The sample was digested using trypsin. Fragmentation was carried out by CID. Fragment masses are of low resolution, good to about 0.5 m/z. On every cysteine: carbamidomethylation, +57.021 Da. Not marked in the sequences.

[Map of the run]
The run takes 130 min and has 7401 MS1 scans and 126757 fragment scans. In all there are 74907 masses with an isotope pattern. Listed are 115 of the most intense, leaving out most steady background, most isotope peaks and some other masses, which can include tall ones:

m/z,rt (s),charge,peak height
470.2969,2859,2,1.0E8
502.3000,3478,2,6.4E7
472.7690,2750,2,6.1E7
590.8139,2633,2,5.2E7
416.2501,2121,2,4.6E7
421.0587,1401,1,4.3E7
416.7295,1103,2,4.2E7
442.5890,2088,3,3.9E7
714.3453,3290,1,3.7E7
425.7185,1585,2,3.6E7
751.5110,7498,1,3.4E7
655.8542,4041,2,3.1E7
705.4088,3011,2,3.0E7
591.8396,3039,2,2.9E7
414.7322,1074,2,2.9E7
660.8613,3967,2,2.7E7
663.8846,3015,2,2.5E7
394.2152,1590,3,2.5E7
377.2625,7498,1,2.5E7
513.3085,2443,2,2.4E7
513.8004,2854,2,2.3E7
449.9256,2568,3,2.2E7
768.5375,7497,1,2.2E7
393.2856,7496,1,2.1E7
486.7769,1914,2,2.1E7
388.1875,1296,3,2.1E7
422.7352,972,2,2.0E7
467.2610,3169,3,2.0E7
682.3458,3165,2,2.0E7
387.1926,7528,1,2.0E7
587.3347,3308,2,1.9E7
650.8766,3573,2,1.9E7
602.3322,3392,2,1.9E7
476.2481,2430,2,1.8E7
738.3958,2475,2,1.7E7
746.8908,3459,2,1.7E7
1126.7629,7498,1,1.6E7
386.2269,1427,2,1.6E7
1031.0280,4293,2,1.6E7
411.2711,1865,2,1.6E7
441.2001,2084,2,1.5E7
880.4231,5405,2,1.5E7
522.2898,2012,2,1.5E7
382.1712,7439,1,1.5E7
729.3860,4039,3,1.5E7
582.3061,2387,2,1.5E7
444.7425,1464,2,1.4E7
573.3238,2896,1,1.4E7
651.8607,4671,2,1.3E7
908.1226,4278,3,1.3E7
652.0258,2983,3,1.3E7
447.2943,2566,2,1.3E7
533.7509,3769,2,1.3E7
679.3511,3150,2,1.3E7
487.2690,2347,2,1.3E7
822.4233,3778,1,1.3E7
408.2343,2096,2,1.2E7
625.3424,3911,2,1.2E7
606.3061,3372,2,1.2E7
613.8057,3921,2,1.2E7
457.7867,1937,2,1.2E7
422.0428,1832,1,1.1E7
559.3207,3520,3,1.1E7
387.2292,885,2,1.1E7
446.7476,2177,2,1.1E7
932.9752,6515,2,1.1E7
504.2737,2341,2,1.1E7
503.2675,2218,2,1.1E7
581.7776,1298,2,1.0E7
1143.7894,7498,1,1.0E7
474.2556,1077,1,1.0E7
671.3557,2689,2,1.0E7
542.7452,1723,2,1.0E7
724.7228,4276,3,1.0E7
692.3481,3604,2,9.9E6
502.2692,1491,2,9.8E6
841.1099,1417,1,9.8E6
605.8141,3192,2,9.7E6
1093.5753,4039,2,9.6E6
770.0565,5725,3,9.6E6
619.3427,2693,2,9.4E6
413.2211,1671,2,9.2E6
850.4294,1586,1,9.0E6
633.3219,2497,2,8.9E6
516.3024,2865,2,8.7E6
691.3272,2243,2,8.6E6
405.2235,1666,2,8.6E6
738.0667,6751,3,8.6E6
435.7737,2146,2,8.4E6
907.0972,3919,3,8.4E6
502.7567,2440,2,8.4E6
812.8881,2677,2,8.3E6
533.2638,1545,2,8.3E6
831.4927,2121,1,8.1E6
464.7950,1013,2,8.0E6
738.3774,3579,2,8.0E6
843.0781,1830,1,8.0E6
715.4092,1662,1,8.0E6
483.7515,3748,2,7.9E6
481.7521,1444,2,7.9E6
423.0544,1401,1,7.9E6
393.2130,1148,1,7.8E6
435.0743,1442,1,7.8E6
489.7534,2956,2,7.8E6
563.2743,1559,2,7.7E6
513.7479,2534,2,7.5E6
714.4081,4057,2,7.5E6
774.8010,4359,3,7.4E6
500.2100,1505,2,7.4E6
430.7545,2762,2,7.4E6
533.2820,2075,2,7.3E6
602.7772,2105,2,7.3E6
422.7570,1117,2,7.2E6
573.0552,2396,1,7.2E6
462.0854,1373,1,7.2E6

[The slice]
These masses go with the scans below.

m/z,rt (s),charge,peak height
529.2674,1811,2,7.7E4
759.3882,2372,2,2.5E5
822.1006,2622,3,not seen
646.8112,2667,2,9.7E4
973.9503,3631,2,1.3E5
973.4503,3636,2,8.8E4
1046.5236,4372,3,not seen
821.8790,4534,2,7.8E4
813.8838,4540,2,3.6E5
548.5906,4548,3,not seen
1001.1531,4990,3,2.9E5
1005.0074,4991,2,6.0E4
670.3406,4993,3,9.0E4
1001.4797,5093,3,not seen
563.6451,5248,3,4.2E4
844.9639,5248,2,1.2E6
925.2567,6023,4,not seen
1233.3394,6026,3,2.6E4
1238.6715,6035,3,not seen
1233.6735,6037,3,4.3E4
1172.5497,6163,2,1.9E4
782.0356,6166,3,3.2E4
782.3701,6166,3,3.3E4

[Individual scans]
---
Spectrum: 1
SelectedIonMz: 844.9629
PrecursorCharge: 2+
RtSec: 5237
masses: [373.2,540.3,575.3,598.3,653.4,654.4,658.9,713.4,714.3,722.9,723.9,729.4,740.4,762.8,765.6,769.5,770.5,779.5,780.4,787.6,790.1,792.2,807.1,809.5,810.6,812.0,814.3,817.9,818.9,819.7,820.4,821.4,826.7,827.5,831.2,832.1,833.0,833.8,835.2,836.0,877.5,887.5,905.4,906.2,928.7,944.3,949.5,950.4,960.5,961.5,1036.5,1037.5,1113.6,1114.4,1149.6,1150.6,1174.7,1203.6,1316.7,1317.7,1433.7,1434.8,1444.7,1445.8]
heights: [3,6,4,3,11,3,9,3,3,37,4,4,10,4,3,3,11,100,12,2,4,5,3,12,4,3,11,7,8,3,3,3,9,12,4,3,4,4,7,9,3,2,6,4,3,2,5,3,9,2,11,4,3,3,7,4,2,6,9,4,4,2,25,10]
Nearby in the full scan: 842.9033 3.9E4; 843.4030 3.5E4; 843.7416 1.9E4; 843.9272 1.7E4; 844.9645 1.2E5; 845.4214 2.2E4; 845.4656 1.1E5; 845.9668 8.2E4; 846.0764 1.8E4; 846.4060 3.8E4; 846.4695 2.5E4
Candidate sequences:
1. AIAGAGVLSGYDQLQIL, probability 0.99
Peaks accounted for:
- y3, 373.2
- y6, 729.4
- y8, 949.5
- y9, 1036.5
- y10, 1149.6
- y14, 1433.7
- b7, 540.3
- b8, 653.4
- b9, 740.4
- b11, 960.5
- b13, 1203.6
- b14, 1316.7
- b15, 1444.7
- b10-18, 779.5
- a10, 769.5
- prec-18(2+), 836.0
- b8+i, 654.4
- b10-18+i, 780.4
- y8+i, 950.4
- b11+i, 961.5
- y9+i, 1037.5
- y10+i, 1150.6
- b14+i, 1317.7
- y14+i, 1434.8
- b15+i, 1445.8

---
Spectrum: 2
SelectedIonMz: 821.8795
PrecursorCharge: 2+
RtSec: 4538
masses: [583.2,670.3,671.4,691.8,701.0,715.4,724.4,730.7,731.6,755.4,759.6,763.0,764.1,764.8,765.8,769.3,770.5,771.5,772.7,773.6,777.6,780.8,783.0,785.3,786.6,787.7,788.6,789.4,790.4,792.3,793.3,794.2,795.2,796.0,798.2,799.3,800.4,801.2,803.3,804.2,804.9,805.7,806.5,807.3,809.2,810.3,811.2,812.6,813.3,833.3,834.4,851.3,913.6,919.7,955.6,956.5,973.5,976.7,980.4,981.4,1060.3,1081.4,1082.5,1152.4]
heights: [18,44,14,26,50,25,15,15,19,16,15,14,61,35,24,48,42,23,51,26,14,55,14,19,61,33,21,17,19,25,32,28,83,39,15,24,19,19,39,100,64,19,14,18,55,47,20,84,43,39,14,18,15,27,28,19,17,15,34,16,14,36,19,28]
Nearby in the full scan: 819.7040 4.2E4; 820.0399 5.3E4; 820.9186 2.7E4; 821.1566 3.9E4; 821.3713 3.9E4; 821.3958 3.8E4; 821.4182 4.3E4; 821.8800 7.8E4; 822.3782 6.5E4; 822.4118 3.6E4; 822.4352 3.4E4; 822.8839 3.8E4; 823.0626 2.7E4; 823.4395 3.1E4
Candidate sequences:
1. VYEVATFYSM[+15.9949]FNR, probability 0.99
Peaks accounted for:
- y4, 583.2
- y5, 670.3
- y6, 833.3
- y7, 980.4
- y8, 1081.4
- y9, 1152.4
- b7-18, 792.3
- prec-18(2+), 812.6
- y5+i, 671.4
- y6+i, 834.4
- y7+i, 981.4
- y8+i, 1082.5

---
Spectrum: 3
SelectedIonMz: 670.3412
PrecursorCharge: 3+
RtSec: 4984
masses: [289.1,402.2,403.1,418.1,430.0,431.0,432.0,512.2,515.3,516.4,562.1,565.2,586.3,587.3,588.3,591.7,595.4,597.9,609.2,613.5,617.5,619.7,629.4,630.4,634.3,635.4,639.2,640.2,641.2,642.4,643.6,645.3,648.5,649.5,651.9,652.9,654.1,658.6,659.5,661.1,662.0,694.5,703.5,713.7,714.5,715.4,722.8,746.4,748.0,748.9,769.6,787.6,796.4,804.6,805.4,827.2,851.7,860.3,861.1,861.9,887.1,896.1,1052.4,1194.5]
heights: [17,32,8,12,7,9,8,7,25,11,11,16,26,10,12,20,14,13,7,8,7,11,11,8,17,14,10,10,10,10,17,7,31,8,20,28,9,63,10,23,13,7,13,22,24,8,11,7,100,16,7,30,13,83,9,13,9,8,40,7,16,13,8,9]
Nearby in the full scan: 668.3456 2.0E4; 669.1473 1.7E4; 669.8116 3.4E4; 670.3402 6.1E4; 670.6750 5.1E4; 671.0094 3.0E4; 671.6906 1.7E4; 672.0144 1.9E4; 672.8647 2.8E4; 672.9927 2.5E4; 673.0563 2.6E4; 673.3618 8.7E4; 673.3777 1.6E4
Candidate sequences:
1. AFAQFGSDLDAATQALLNR, probability 0.99
Peaks accounted for:
- y2, 289.1
- y3, 402.2
- y4, 515.3
- y5, 586.3
- y6, 714.5
- y13(2+), 694.5
- y14(2+), 722.8
- y15(2+), 796.4
- y16(2+), 860.3
- y17(2+), 896.1
- b4, 418.1
- b5, 565.2
- b10, 1052.4
- b12, 1194.5
- b12(2+), 597.9
- b13(2+), 648.5
- b15(2+), 748.0
- b16(2+), 804.6
- b17(2+), 861.1
- y17-18(2+), 887.1
- b14-18(2+), 703.5
- y3+i, 403.1
- y4+i, 516.4
- y5+i, 587.3
- y6+i, 715.4

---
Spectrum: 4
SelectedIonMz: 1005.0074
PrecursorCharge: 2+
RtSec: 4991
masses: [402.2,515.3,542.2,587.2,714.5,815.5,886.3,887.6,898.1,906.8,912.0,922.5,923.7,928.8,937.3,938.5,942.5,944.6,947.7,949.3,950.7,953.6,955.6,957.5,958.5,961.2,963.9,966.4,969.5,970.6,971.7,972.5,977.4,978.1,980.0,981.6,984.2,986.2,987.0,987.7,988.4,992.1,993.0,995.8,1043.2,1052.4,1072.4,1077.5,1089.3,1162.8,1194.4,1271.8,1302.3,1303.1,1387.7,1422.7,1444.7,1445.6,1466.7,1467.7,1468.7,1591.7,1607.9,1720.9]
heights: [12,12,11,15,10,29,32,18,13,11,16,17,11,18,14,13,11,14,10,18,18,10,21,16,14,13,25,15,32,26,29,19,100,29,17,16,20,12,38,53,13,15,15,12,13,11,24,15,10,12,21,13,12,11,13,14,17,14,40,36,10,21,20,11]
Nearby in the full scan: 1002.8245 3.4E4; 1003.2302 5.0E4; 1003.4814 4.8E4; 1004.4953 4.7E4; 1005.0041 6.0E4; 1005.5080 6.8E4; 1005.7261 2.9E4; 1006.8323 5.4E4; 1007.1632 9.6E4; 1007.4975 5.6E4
Same neutral mass as scan 3, in a different charge state and at about the same time. The peaks in common include that scan's b10, b12, y3, y4 and y6.
Candidate sequences:
1. AFAQFGSDLDAATQALLNR, probability 0.99
Peaks accounted for:
- y3, 402.2
- y4, 515.3
- y6, 714.5
- y7, 815.5
- y8, 886.3
- y9, 957.5
- y10, 1072.4
- y13, 1387.7
- y14, 1444.7
- y15, 1591.7
- y18(2+), 969.5
- b9, 937.3
- b10, 1052.4
- b12, 1194.4
- b16, 1607.9
- b17, 1720.9
- prec-18(2+), 995.8
- y14+i, 1445.6

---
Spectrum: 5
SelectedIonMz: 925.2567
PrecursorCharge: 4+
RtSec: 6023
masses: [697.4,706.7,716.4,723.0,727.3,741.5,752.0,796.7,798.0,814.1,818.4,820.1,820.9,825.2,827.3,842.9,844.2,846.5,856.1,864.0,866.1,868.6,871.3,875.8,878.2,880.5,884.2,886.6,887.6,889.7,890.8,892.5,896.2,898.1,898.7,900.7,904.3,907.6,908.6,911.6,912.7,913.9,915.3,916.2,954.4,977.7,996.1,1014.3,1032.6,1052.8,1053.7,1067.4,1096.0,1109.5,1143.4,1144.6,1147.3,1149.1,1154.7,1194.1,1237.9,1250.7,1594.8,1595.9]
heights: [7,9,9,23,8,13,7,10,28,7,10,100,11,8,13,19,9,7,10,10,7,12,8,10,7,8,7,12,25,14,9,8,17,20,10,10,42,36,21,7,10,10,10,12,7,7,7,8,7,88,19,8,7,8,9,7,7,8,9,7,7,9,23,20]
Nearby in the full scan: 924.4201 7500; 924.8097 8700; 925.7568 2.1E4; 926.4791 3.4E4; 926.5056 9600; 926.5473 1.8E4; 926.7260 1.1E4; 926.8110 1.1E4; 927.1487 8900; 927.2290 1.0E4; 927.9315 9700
Candidate sequences:
1. SSPAPVLPFPPPMYLPVTPAPPPPPPVIQEVEAIR, probability 0.90
Peaks accounted for:
- y6, 716.4
- y11, 1250.7
- y13(2+), 723.0
- y15(2+), 820.1
- y17(2+), 904.3
- y18(2+), 954.4
- y20(2+), 1052.8
- y21(2+), 1109.5
- b15, 1594.8
- b17(2+), 896.2
- b15+i, 1595.9

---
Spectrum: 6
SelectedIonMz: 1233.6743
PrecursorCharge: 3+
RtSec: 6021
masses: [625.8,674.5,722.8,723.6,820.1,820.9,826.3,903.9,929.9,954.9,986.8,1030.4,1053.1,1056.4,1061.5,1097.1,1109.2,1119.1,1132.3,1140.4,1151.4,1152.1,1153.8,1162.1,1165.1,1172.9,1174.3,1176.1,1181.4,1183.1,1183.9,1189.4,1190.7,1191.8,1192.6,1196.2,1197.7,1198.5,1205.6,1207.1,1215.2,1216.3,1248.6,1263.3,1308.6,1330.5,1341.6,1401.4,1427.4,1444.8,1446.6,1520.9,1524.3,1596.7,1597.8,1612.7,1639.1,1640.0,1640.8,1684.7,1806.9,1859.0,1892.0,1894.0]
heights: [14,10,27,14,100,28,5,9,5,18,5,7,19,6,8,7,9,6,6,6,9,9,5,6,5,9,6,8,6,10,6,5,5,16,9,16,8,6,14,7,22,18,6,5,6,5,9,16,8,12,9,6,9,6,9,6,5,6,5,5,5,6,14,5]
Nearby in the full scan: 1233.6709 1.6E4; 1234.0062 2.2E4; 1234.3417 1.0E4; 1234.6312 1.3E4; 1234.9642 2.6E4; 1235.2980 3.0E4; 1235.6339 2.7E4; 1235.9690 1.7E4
Candidate sequences:
1. SSPAPVLPFPPPMYLPVTPAPPPPPPVIQEVEAIR as its M+1 isotope, probability 0.90
Peaks accounted for:
- y9, 1056.4
- y10, 1153.8
- y11(2+), 625.8
- y12(2+), 674.5
- y13, 1444.8
- y13(2+), 722.8
- y15, 1639.1
- y15(2+), 820.1
- y17, 1806.9
- y17(2+), 903.9
- y18(2+), 954.9
- y21(2+), 1109.2
- y28(2+), 1524.3
- b18, 1892.0
- b23(2+), 1176.1
- y15+i, 1640.0

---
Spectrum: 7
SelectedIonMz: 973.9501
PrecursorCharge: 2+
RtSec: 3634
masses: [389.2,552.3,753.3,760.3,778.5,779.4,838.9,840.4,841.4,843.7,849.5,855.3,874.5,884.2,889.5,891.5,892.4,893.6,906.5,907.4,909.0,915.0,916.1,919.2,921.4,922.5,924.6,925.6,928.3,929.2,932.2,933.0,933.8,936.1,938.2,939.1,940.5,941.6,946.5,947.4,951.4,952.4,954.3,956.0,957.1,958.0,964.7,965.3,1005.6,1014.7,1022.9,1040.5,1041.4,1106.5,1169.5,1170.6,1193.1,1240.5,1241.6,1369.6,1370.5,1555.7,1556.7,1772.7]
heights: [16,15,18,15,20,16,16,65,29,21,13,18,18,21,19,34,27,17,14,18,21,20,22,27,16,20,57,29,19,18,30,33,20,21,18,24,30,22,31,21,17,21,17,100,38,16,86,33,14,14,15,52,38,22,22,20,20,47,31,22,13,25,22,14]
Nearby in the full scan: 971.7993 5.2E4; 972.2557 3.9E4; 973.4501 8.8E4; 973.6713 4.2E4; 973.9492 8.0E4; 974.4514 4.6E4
Candidate sequences:
1. QYVWEAEAESNSYTIR as its M+1 isotope, probability 0.99
Peaks accounted for:
- y3, 389.2
- y4, 552.3
- y6, 753.3
- y7, 840.4
- y9, 1040.5
- y10, 1169.5
- y11, 1240.5
- y12, 1369.6
- y13, 1555.7
- y13(2+), 778.5
- b7, 906.5
- b9, 1106.5
- y8-18, 951.4
- y8-17, 952.4
- b6-17, 760.3
- b7-17, 889.5
- prec-18(2+), 964.7
- prec-17(2+), 965.3
- y7+i, 841.4
- y9+i, 1041.4
- y10+i, 1170.6
- y11+i, 1241.6
- y12+i, 1370.5
- y13+i, 1556.7

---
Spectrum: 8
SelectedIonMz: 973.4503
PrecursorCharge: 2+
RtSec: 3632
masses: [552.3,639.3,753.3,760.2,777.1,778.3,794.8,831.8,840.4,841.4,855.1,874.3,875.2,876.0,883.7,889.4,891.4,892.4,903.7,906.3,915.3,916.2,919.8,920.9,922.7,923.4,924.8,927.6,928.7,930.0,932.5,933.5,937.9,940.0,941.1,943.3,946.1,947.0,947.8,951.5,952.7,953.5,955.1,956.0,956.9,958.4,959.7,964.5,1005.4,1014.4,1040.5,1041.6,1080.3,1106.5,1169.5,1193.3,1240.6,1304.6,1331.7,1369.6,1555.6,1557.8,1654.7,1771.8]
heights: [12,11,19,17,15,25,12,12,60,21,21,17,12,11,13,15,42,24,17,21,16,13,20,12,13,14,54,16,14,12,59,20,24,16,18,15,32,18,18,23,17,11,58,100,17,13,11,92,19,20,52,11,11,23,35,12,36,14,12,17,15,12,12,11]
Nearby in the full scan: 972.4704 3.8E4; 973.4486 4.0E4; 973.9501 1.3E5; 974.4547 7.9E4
Candidate sequences:
1. QYVWEAEAESNSYTIR, probability 0.99
Peaks accounted for:
- y4, 552.3
- y5, 639.3
- y6, 753.3
- y7, 840.4
- y9, 1040.5
- y10, 1169.5
- y11, 1240.6
- y12, 1369.6
- y13, 1555.6
- y13(2+), 778.3
- y14, 1654.7
- b7, 906.3
- b9, 1106.5
- b10, 1193.3
- b15, 1771.8
- b6-17, 760.2
- b7-17, 889.4
- prec-18(2+), 964.5
- y7+i, 841.4
- y9+i, 1041.6

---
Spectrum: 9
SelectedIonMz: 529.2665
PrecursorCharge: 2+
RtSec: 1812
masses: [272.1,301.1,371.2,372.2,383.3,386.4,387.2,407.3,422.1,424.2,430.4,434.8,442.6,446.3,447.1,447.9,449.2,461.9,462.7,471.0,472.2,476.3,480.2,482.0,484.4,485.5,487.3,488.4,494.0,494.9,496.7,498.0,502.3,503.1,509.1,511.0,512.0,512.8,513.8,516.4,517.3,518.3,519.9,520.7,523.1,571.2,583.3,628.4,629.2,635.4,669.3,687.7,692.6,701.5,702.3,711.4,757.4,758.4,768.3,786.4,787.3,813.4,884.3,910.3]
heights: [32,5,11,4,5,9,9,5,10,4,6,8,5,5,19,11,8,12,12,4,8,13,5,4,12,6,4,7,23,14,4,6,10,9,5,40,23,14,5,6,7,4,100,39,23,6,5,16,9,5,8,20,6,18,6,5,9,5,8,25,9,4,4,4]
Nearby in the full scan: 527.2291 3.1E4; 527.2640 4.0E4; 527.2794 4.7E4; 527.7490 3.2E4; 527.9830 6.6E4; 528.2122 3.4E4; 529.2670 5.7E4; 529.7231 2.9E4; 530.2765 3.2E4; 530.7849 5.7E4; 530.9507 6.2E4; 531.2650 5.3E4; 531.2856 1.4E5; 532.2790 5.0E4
Candidate sequences:
1. AGGDEGSLVPR, probability 0.99
Peaks accounted for:
- y2, 272.1
- y3, 371.2
- y4, 484.4
- y6, 628.4
- y7, 757.4
- y10(2+), 494.0
- b4, 301.1
- b9, 786.4
- b8-18, 669.3
- b9-18, 768.3
- prec-18(2+), 519.9
- y3+i, 372.2
- b9+i, 787.3

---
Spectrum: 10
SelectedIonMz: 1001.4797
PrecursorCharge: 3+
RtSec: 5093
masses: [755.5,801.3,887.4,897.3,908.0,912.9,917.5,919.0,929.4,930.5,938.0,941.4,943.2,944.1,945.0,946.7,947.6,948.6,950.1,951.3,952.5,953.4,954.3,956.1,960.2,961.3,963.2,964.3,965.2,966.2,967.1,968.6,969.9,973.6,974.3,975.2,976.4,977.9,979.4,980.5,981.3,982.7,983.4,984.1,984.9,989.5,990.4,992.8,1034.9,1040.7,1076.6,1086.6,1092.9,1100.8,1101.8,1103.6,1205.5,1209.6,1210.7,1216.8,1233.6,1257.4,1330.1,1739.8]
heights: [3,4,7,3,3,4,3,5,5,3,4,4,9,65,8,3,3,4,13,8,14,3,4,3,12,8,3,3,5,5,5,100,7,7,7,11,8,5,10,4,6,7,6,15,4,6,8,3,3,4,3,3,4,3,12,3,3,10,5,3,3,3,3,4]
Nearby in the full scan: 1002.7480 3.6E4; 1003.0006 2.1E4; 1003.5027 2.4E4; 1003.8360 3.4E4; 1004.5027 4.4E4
Candidate sequences: not identified

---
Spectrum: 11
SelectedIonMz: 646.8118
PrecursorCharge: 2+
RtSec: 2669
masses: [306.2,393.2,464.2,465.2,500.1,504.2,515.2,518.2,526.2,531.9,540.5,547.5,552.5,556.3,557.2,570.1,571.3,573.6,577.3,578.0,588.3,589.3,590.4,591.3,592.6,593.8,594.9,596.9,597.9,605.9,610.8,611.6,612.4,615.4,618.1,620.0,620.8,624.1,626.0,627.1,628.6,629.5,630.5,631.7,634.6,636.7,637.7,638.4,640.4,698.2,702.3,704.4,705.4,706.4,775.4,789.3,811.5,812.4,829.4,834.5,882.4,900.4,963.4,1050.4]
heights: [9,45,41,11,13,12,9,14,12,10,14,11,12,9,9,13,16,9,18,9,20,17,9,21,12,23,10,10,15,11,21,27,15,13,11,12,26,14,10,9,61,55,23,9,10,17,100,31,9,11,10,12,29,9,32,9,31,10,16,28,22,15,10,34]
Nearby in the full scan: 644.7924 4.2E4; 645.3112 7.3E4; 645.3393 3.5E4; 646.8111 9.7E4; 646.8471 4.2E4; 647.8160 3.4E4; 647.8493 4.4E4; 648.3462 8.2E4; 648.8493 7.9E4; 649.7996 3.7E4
Candidate sequences:
1. ELSEEQIASMR, probability 0.99
Peaks accounted for:
- y2, 306.2
- y3, 393.2
- y4, 464.2
- y5, 577.3
- y6, 705.4
- y7, 834.5
- y8, 963.4
- y9, 1050.4
- b5, 588.3
- b7, 829.4
- b8, 900.4
- b7-18, 811.5
- b8-18, 882.4
- prec-18(2+), 637.7
- y4+i, 465.2
- y6+i, 706.4
- b7-18+i, 812.4

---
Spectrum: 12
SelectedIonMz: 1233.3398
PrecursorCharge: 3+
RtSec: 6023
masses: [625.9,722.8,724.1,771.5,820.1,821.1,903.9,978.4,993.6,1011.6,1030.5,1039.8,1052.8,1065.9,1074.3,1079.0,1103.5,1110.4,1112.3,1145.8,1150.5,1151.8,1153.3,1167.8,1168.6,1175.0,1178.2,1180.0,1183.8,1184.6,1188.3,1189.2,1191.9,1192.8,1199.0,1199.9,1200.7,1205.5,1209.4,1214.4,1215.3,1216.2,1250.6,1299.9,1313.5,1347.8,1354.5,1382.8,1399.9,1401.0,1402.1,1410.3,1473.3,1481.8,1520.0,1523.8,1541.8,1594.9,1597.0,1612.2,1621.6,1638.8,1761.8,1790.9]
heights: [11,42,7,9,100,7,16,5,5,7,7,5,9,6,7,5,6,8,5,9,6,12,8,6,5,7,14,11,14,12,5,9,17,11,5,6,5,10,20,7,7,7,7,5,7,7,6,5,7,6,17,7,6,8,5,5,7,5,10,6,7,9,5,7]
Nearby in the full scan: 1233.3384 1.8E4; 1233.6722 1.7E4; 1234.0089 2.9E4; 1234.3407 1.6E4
Same neutral mass as scan 5, at another charge and at about the same time. The peaks in common include scan 5's b15, y11, y13(2+), y15(2+), y17(2+) and y20(2+).
Candidate sequences:
1. SSPAPVLPFPPPMYLPVTPAPPPPPPVIQEVEAIR, probability 0.90
Peaks accounted for:
- y11, 1250.6
- y11(2+), 625.9
- y12, 1347.8
- y13(2+), 722.8
- y14, 1541.8
- y14(2+), 771.5
- y15, 1638.8
- y15(2+), 820.1
- y17(2+), 903.9
- y20(2+), 1052.8
- y26(2+), 1402.1
- b10, 993.6
- b14, 1481.8
- b15, 1594.9
- b17, 1790.9
- b20(2+), 1030.5
- b21(2+), 1079.0
- b31-18(2+), 1597.0

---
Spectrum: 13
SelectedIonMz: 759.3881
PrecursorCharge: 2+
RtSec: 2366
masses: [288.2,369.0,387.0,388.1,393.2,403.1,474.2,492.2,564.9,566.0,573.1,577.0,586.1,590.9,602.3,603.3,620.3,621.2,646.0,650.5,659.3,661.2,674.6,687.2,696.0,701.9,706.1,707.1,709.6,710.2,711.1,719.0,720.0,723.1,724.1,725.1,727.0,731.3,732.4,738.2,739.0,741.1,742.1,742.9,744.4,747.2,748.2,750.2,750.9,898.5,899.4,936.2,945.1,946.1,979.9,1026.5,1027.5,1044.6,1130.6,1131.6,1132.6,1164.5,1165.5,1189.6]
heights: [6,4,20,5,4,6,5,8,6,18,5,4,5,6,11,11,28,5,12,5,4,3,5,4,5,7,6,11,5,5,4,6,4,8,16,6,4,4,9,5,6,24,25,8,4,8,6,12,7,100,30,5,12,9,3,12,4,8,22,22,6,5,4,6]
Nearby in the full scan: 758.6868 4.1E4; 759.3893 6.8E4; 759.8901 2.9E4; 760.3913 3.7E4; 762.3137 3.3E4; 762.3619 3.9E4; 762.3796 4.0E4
Candidate sequences:
1. LSQYQPGGNVGEIR, probability 0.99
Peaks accounted for:
- y2, 288.2
- y7, 744.4
- y9, 898.5
- y10, 1026.5
- y11, 1189.6
- y12(2+), 659.3
- b4, 492.2
- b5, 620.3
- b10, 1044.6
- b5-18, 602.3
- prec-18(2+), 750.2
- b5+i, 621.2
- y9+i, 899.4

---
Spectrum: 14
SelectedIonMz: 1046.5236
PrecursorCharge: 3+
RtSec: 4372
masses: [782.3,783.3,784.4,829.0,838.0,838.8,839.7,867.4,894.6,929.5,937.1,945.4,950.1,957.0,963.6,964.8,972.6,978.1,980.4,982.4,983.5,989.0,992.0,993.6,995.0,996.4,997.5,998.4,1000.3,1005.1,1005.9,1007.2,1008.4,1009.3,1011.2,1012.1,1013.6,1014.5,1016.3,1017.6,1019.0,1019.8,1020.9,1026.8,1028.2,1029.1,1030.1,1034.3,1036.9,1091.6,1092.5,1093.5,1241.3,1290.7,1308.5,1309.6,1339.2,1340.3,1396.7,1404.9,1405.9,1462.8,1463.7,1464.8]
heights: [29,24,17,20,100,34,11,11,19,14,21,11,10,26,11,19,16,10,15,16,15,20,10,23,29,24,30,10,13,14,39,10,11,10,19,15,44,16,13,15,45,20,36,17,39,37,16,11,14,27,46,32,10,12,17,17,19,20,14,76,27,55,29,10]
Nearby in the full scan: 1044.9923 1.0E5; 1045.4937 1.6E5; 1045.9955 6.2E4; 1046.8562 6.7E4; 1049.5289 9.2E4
Candidate sequences:
1. VDDIAAAGITHVWLPPASQSVAEQGYMPGR as its M+1 isotope, probability 0.35
Peaks accounted for:
- y9, 1008.4
- y16(2+), 838.0
- y17(2+), 894.6
- y23(2+), 1241.3
- y29(3+), 1013.6
- b14, 1462.8
- b27(2+), 1404.9
- b16(2+) or y16-18(2+), 829.0
- b14+i, 1463.7

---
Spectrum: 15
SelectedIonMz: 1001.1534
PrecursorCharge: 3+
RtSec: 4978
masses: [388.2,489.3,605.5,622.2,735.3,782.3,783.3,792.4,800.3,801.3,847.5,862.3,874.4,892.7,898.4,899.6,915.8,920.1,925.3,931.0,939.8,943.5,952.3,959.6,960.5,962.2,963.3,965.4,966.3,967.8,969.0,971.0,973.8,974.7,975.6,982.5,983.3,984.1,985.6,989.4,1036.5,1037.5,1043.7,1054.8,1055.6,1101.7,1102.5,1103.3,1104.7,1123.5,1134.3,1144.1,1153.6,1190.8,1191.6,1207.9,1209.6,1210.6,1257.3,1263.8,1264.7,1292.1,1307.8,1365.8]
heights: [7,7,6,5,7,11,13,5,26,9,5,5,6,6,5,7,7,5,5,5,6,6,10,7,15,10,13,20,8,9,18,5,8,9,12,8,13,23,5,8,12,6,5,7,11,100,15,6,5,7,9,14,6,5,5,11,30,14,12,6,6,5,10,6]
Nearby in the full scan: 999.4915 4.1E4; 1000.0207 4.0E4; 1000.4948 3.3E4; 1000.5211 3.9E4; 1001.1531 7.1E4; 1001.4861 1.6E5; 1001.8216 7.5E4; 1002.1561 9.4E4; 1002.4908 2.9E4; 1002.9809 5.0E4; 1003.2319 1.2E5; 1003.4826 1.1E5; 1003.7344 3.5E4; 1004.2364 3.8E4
Candidate sequences:
1. IDATANDVPGEFDVQGYPTLYFVTPSGK, probability 0.90
Peaks accounted for:
- y4, 388.2
- y5, 489.3
- y7, 735.3
- y8, 898.4
- y11, 1209.6
- y11(2+), 605.5
- y20(2+), 1101.7
- b8, 800.3
- b21(2+), 1134.3
- b22(2+), 1207.9
- b23(2+), 1257.3
- b24(2+), 1307.8
- b8-18, 782.3
- b8-17, 783.3
- a11, 1055.6
- b8+i, 801.3
- y11+i, 1210.6

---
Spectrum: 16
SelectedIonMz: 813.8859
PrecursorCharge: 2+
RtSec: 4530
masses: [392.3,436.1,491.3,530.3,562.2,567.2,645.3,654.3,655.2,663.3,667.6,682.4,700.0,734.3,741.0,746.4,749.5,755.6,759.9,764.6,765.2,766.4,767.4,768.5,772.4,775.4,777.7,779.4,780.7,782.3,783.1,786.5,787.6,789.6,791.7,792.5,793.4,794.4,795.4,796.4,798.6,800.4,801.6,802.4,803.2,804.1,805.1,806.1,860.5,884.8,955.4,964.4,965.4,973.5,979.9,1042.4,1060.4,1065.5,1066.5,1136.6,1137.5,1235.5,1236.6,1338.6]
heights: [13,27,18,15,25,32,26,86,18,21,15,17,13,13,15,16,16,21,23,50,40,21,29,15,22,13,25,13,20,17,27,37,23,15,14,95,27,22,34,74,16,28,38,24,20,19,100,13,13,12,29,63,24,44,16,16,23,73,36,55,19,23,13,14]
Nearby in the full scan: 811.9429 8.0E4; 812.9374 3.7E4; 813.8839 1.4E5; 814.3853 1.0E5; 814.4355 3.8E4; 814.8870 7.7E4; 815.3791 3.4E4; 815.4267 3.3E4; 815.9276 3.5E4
Compared with scan 2, this peptide measures about 15.99 Da lighter. Moved by the same mass: scan 2's y4 to 567.2, y5 to 654.3, y7 to 964.4, y8 to 1065.5, y9 to 1136.6.
Candidate sequences:
1. VYEVATFYSMFNR, probability 0.99
Peaks accounted for:
- y3, 436.1
- y4, 567.2
- y5, 654.3
- y7, 964.4
- y8, 1065.5
- y9, 1136.6
- y10, 1235.5
- y12(2+), 764.6
- b3, 392.3
- b4, 491.3
- b5, 562.2
- b6, 663.3
- b8, 973.5
- b9, 1060.4
- b11, 1338.6
- b6-18, 645.3
- b7-18, 792.5
- b8-18, 955.4
- b9-18, 1042.4
- prec-18(2+), 805.1
- y5+i, 655.2
- b7-18+i, 793.4
- y7+i, 965.4
- y8+i, 1066.5
- y9+i, 1137.5
- y10+i, 1236.6

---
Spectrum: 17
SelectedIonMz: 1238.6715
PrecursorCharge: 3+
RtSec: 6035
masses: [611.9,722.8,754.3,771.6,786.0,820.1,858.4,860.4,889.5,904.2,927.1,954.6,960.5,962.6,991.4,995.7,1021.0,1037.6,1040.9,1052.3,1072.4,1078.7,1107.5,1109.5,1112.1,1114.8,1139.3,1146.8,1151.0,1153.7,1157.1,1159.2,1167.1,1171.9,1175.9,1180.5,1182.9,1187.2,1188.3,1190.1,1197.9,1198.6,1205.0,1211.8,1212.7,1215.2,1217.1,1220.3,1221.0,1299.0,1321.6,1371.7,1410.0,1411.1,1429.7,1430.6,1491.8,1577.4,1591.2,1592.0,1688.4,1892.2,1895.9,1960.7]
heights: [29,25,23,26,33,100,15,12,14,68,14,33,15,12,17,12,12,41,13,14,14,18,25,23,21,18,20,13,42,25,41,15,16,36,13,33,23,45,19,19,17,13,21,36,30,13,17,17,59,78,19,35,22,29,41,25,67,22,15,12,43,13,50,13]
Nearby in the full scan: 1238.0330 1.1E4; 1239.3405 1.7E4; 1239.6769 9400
Against scan 5, this peptide measures about 15.99 Da heavier. Recurring here: scan 5's y13(2+), y15(2+) and y21(2+).
Candidate sequences:
1. SSPAPVLPFPPPM[+15.9949]YLPVTPAPPPPPPVIQEVEAIR, probability 0.90
Peaks accounted for:
- y10, 1153.7
- y13(2+), 722.8
- y14(2+), 771.6
- y15(2+), 820.1
- y21(2+), 1109.5
- y26(2+), 1410.0
- y17(2+) or b17(2+), 904.2
- y18(2+) or b18(2+), 954.6

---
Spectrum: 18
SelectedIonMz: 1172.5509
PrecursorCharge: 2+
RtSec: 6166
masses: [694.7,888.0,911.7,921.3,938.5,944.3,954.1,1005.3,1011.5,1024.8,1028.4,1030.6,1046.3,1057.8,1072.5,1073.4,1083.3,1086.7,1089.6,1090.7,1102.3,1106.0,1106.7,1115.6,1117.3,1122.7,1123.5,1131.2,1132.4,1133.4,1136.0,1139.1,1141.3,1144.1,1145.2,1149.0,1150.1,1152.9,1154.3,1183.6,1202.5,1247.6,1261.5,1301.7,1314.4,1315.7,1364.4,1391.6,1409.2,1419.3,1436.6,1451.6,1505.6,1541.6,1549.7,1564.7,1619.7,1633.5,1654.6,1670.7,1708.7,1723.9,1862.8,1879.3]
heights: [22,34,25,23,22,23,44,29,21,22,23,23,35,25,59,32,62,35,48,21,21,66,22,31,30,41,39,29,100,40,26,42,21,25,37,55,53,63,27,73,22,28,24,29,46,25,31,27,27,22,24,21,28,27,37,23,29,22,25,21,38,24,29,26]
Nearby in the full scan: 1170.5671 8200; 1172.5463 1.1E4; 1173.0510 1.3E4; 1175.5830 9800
Candidate sequences:
1. LFDGAAVENLMDCIETVAGYR, probability 0.90
Peaks accounted for:
- y10, 1183.6
- y11, 1314.4
- y13, 1541.6
- y14, 1670.7
- b10, 1030.6
- b13, 1436.6
- b14, 1549.7

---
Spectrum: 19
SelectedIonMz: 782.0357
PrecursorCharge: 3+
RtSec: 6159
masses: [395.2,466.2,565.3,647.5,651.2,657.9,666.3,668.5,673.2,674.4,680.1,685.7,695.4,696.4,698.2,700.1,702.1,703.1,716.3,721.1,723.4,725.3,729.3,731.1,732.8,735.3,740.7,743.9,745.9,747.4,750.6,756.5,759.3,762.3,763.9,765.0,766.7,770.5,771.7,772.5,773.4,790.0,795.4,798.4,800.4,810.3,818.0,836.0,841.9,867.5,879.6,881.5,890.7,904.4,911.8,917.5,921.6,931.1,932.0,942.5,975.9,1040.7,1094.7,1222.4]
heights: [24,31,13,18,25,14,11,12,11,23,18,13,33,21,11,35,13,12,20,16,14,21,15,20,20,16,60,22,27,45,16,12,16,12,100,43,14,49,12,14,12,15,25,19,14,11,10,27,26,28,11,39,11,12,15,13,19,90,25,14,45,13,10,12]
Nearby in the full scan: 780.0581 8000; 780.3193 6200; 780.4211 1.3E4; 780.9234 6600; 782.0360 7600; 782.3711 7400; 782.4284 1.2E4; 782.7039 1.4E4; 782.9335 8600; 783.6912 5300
Candidate sequences:
1. LFDGAAVENLMDCIETVAGYR, probability 0.90
Peaks accounted for:
- y3, 395.2
- y4, 466.2
- y5, 565.3
- y6, 666.3
- y7, 795.4
- y11(2+), 657.9
- y14(2+), 836.0
- b7, 674.4
- b9, 917.5
- b16(2+), 890.7
- b18(2+), 975.9
- b16-18(2+), 881.5
- b17-18(2+), 931.1

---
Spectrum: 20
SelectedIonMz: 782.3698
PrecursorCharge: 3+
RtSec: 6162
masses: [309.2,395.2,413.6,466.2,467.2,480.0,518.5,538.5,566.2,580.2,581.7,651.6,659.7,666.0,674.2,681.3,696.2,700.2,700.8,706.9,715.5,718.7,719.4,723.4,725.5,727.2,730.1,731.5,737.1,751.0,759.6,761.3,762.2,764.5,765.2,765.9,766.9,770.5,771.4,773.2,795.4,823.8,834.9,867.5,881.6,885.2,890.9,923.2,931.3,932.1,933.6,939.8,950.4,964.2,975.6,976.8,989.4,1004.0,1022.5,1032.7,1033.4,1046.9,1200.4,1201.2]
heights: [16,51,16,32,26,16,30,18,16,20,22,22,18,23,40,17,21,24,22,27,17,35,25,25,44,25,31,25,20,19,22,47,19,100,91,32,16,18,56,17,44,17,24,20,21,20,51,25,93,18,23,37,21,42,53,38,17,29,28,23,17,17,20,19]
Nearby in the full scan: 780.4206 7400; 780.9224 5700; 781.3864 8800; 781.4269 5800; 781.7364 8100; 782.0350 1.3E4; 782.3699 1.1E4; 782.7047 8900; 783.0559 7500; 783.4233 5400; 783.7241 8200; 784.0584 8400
Candidate sequences:
1. LFDGAAVENLMDCIETVAGYR as its M+1 isotope, probability 0.90
Peaks accounted for:
- y3, 395.2
- y4, 466.2
- y7, 795.4
- y13(2+), 771.4
- b7, 674.2
- b11(2+), 581.7
- b13(2+), 718.7
- b17(2+), 939.8
- b18(2+), 975.6
- b19(2+), 1004.0
- b16-18(2+), 881.6

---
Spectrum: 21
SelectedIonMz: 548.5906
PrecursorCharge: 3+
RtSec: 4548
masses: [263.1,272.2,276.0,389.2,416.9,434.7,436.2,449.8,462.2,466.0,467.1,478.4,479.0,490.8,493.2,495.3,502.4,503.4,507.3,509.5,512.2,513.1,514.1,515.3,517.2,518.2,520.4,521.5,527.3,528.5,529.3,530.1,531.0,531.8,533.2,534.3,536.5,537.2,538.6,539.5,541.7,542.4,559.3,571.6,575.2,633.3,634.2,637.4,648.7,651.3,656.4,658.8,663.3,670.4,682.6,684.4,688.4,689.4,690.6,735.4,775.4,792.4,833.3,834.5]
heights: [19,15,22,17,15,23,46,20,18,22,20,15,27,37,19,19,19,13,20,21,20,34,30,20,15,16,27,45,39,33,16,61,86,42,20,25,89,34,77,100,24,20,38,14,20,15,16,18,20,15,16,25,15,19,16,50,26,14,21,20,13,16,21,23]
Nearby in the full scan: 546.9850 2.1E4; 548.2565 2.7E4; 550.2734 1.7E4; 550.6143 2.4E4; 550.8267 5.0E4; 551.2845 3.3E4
Candidate sequences:
1. VYEVATFYSM[+15.9949]FNR as its M+1 isotope, probability 0.40
Peaks accounted for:
- y3, 436.2
- y5, 670.4
- y6, 833.3
- y7(2+), 490.8
- b2, 263.1
- b6, 663.3
- b9(2+), 531.0
- prec-18(3+), 542.4

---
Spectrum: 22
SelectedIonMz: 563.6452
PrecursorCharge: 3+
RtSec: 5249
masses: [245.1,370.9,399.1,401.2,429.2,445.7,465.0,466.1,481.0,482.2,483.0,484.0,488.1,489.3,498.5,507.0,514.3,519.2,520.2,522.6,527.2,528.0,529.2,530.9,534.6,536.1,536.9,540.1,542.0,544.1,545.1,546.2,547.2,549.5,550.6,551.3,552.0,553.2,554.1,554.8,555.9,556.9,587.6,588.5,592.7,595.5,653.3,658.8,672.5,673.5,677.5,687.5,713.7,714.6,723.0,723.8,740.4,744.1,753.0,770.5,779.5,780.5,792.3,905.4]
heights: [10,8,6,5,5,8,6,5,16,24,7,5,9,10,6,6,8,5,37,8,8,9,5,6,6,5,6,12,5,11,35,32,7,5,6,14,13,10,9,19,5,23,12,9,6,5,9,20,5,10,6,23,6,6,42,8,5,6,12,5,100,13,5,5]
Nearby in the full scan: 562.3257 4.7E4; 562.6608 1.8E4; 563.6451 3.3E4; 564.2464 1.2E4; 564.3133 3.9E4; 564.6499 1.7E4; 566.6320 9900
Same neutral mass as scan 1, in a different charge state and at about the same time. Recurring here: scan 1's b7, b8 and b9.
Candidate sequences:
1. AIAGAGVLSGYDQLQIL, probability 0.80
Peaks accounted for:
- y2, 245.1
- b7, 540.1
- b8, 653.3
- b9, 740.4
- b11(2+), 481.0
- b14(2+), 658.8
- b15(2+), 723.0
- b16(2+), 779.5

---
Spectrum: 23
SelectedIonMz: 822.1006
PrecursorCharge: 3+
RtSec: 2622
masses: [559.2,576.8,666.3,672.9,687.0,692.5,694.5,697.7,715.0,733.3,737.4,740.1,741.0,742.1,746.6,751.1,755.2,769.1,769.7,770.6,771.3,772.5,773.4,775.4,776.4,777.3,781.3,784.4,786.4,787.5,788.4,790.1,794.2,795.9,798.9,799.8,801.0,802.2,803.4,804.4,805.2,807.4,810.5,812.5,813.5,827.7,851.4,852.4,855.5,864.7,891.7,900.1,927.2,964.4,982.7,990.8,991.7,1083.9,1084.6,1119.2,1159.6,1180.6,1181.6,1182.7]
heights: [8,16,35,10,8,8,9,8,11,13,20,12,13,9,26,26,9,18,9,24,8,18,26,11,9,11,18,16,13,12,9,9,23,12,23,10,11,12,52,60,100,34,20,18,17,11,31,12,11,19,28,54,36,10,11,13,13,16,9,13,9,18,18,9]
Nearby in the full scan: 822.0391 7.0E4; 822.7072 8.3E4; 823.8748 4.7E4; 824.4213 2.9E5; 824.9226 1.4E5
Candidate sequences:
1. LLAGQQAQNPQAGMVLSQRPAER as its M+1 isotope, probability 0.80
Peaks accounted for:
- y14(2+), 770.6
- y15(2+), 827.7
- y16(2+), 891.7
- y17(2+), 927.2
- y20(2+), 1083.9
- y21(2+), 1119.2
- b8, 810.5

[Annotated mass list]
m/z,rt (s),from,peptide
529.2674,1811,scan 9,AGGDEGSLVPR
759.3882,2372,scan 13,LSQYQPGGNVGEIR
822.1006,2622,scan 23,LLAGQQAQNPQAGMVLSQRPAER as its M+1 isotope (uncertain)
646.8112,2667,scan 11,ELSEEQIASMR
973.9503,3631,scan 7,QYVWEAEAESNSYTIR as its M+1 isotope
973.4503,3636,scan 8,QYVWEAEAESNSYTIR
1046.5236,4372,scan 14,VDDIAAAGITHVWLPPASQSVAEQGYMPGR as its M+1 isotope (only a guess)
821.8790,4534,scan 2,VYEVATFYSM[+15.9949]FNR
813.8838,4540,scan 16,VYEVATFYSMFNR
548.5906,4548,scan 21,VYEVATFYSM[+15.9949]FNR as its M+1 isotope (only a guess)
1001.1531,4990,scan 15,IDATANDVPGEFDVQGYPTLYFVTPSGK
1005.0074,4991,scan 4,AFAQFGSDLDAATQALLNR
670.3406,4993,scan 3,AFAQFGSDLDAATQALLNR
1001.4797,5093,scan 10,unassigned
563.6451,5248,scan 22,AIAGAGVLSGYDQLQIL (uncertain)
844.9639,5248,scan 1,AIAGAGVLSGYDQLQIL
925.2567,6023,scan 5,SSPAPVLPFPPPMYLPVTPAPPPPPPVIQEVEAIR
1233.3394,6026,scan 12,SSPAPVLPFPPPMYLPVTPAPPPPPPVIQEVEAIR
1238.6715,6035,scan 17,SSPAPVLPFPPPM[+15.9949]YLPVTPAPPPPPPVIQEVEAIR
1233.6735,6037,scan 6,SSPAPVLPFPPPMYLPVTPAPPPPPPVIQEVEAIR as its M+1 isotope
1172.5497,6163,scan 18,LFDGAAVENLMDCIETVAGYR
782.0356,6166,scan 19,LFDGAAVENLMDCIETVAGYR
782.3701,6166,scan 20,LFDGAAVENLMDCIETVAGYR as its M+1 isotope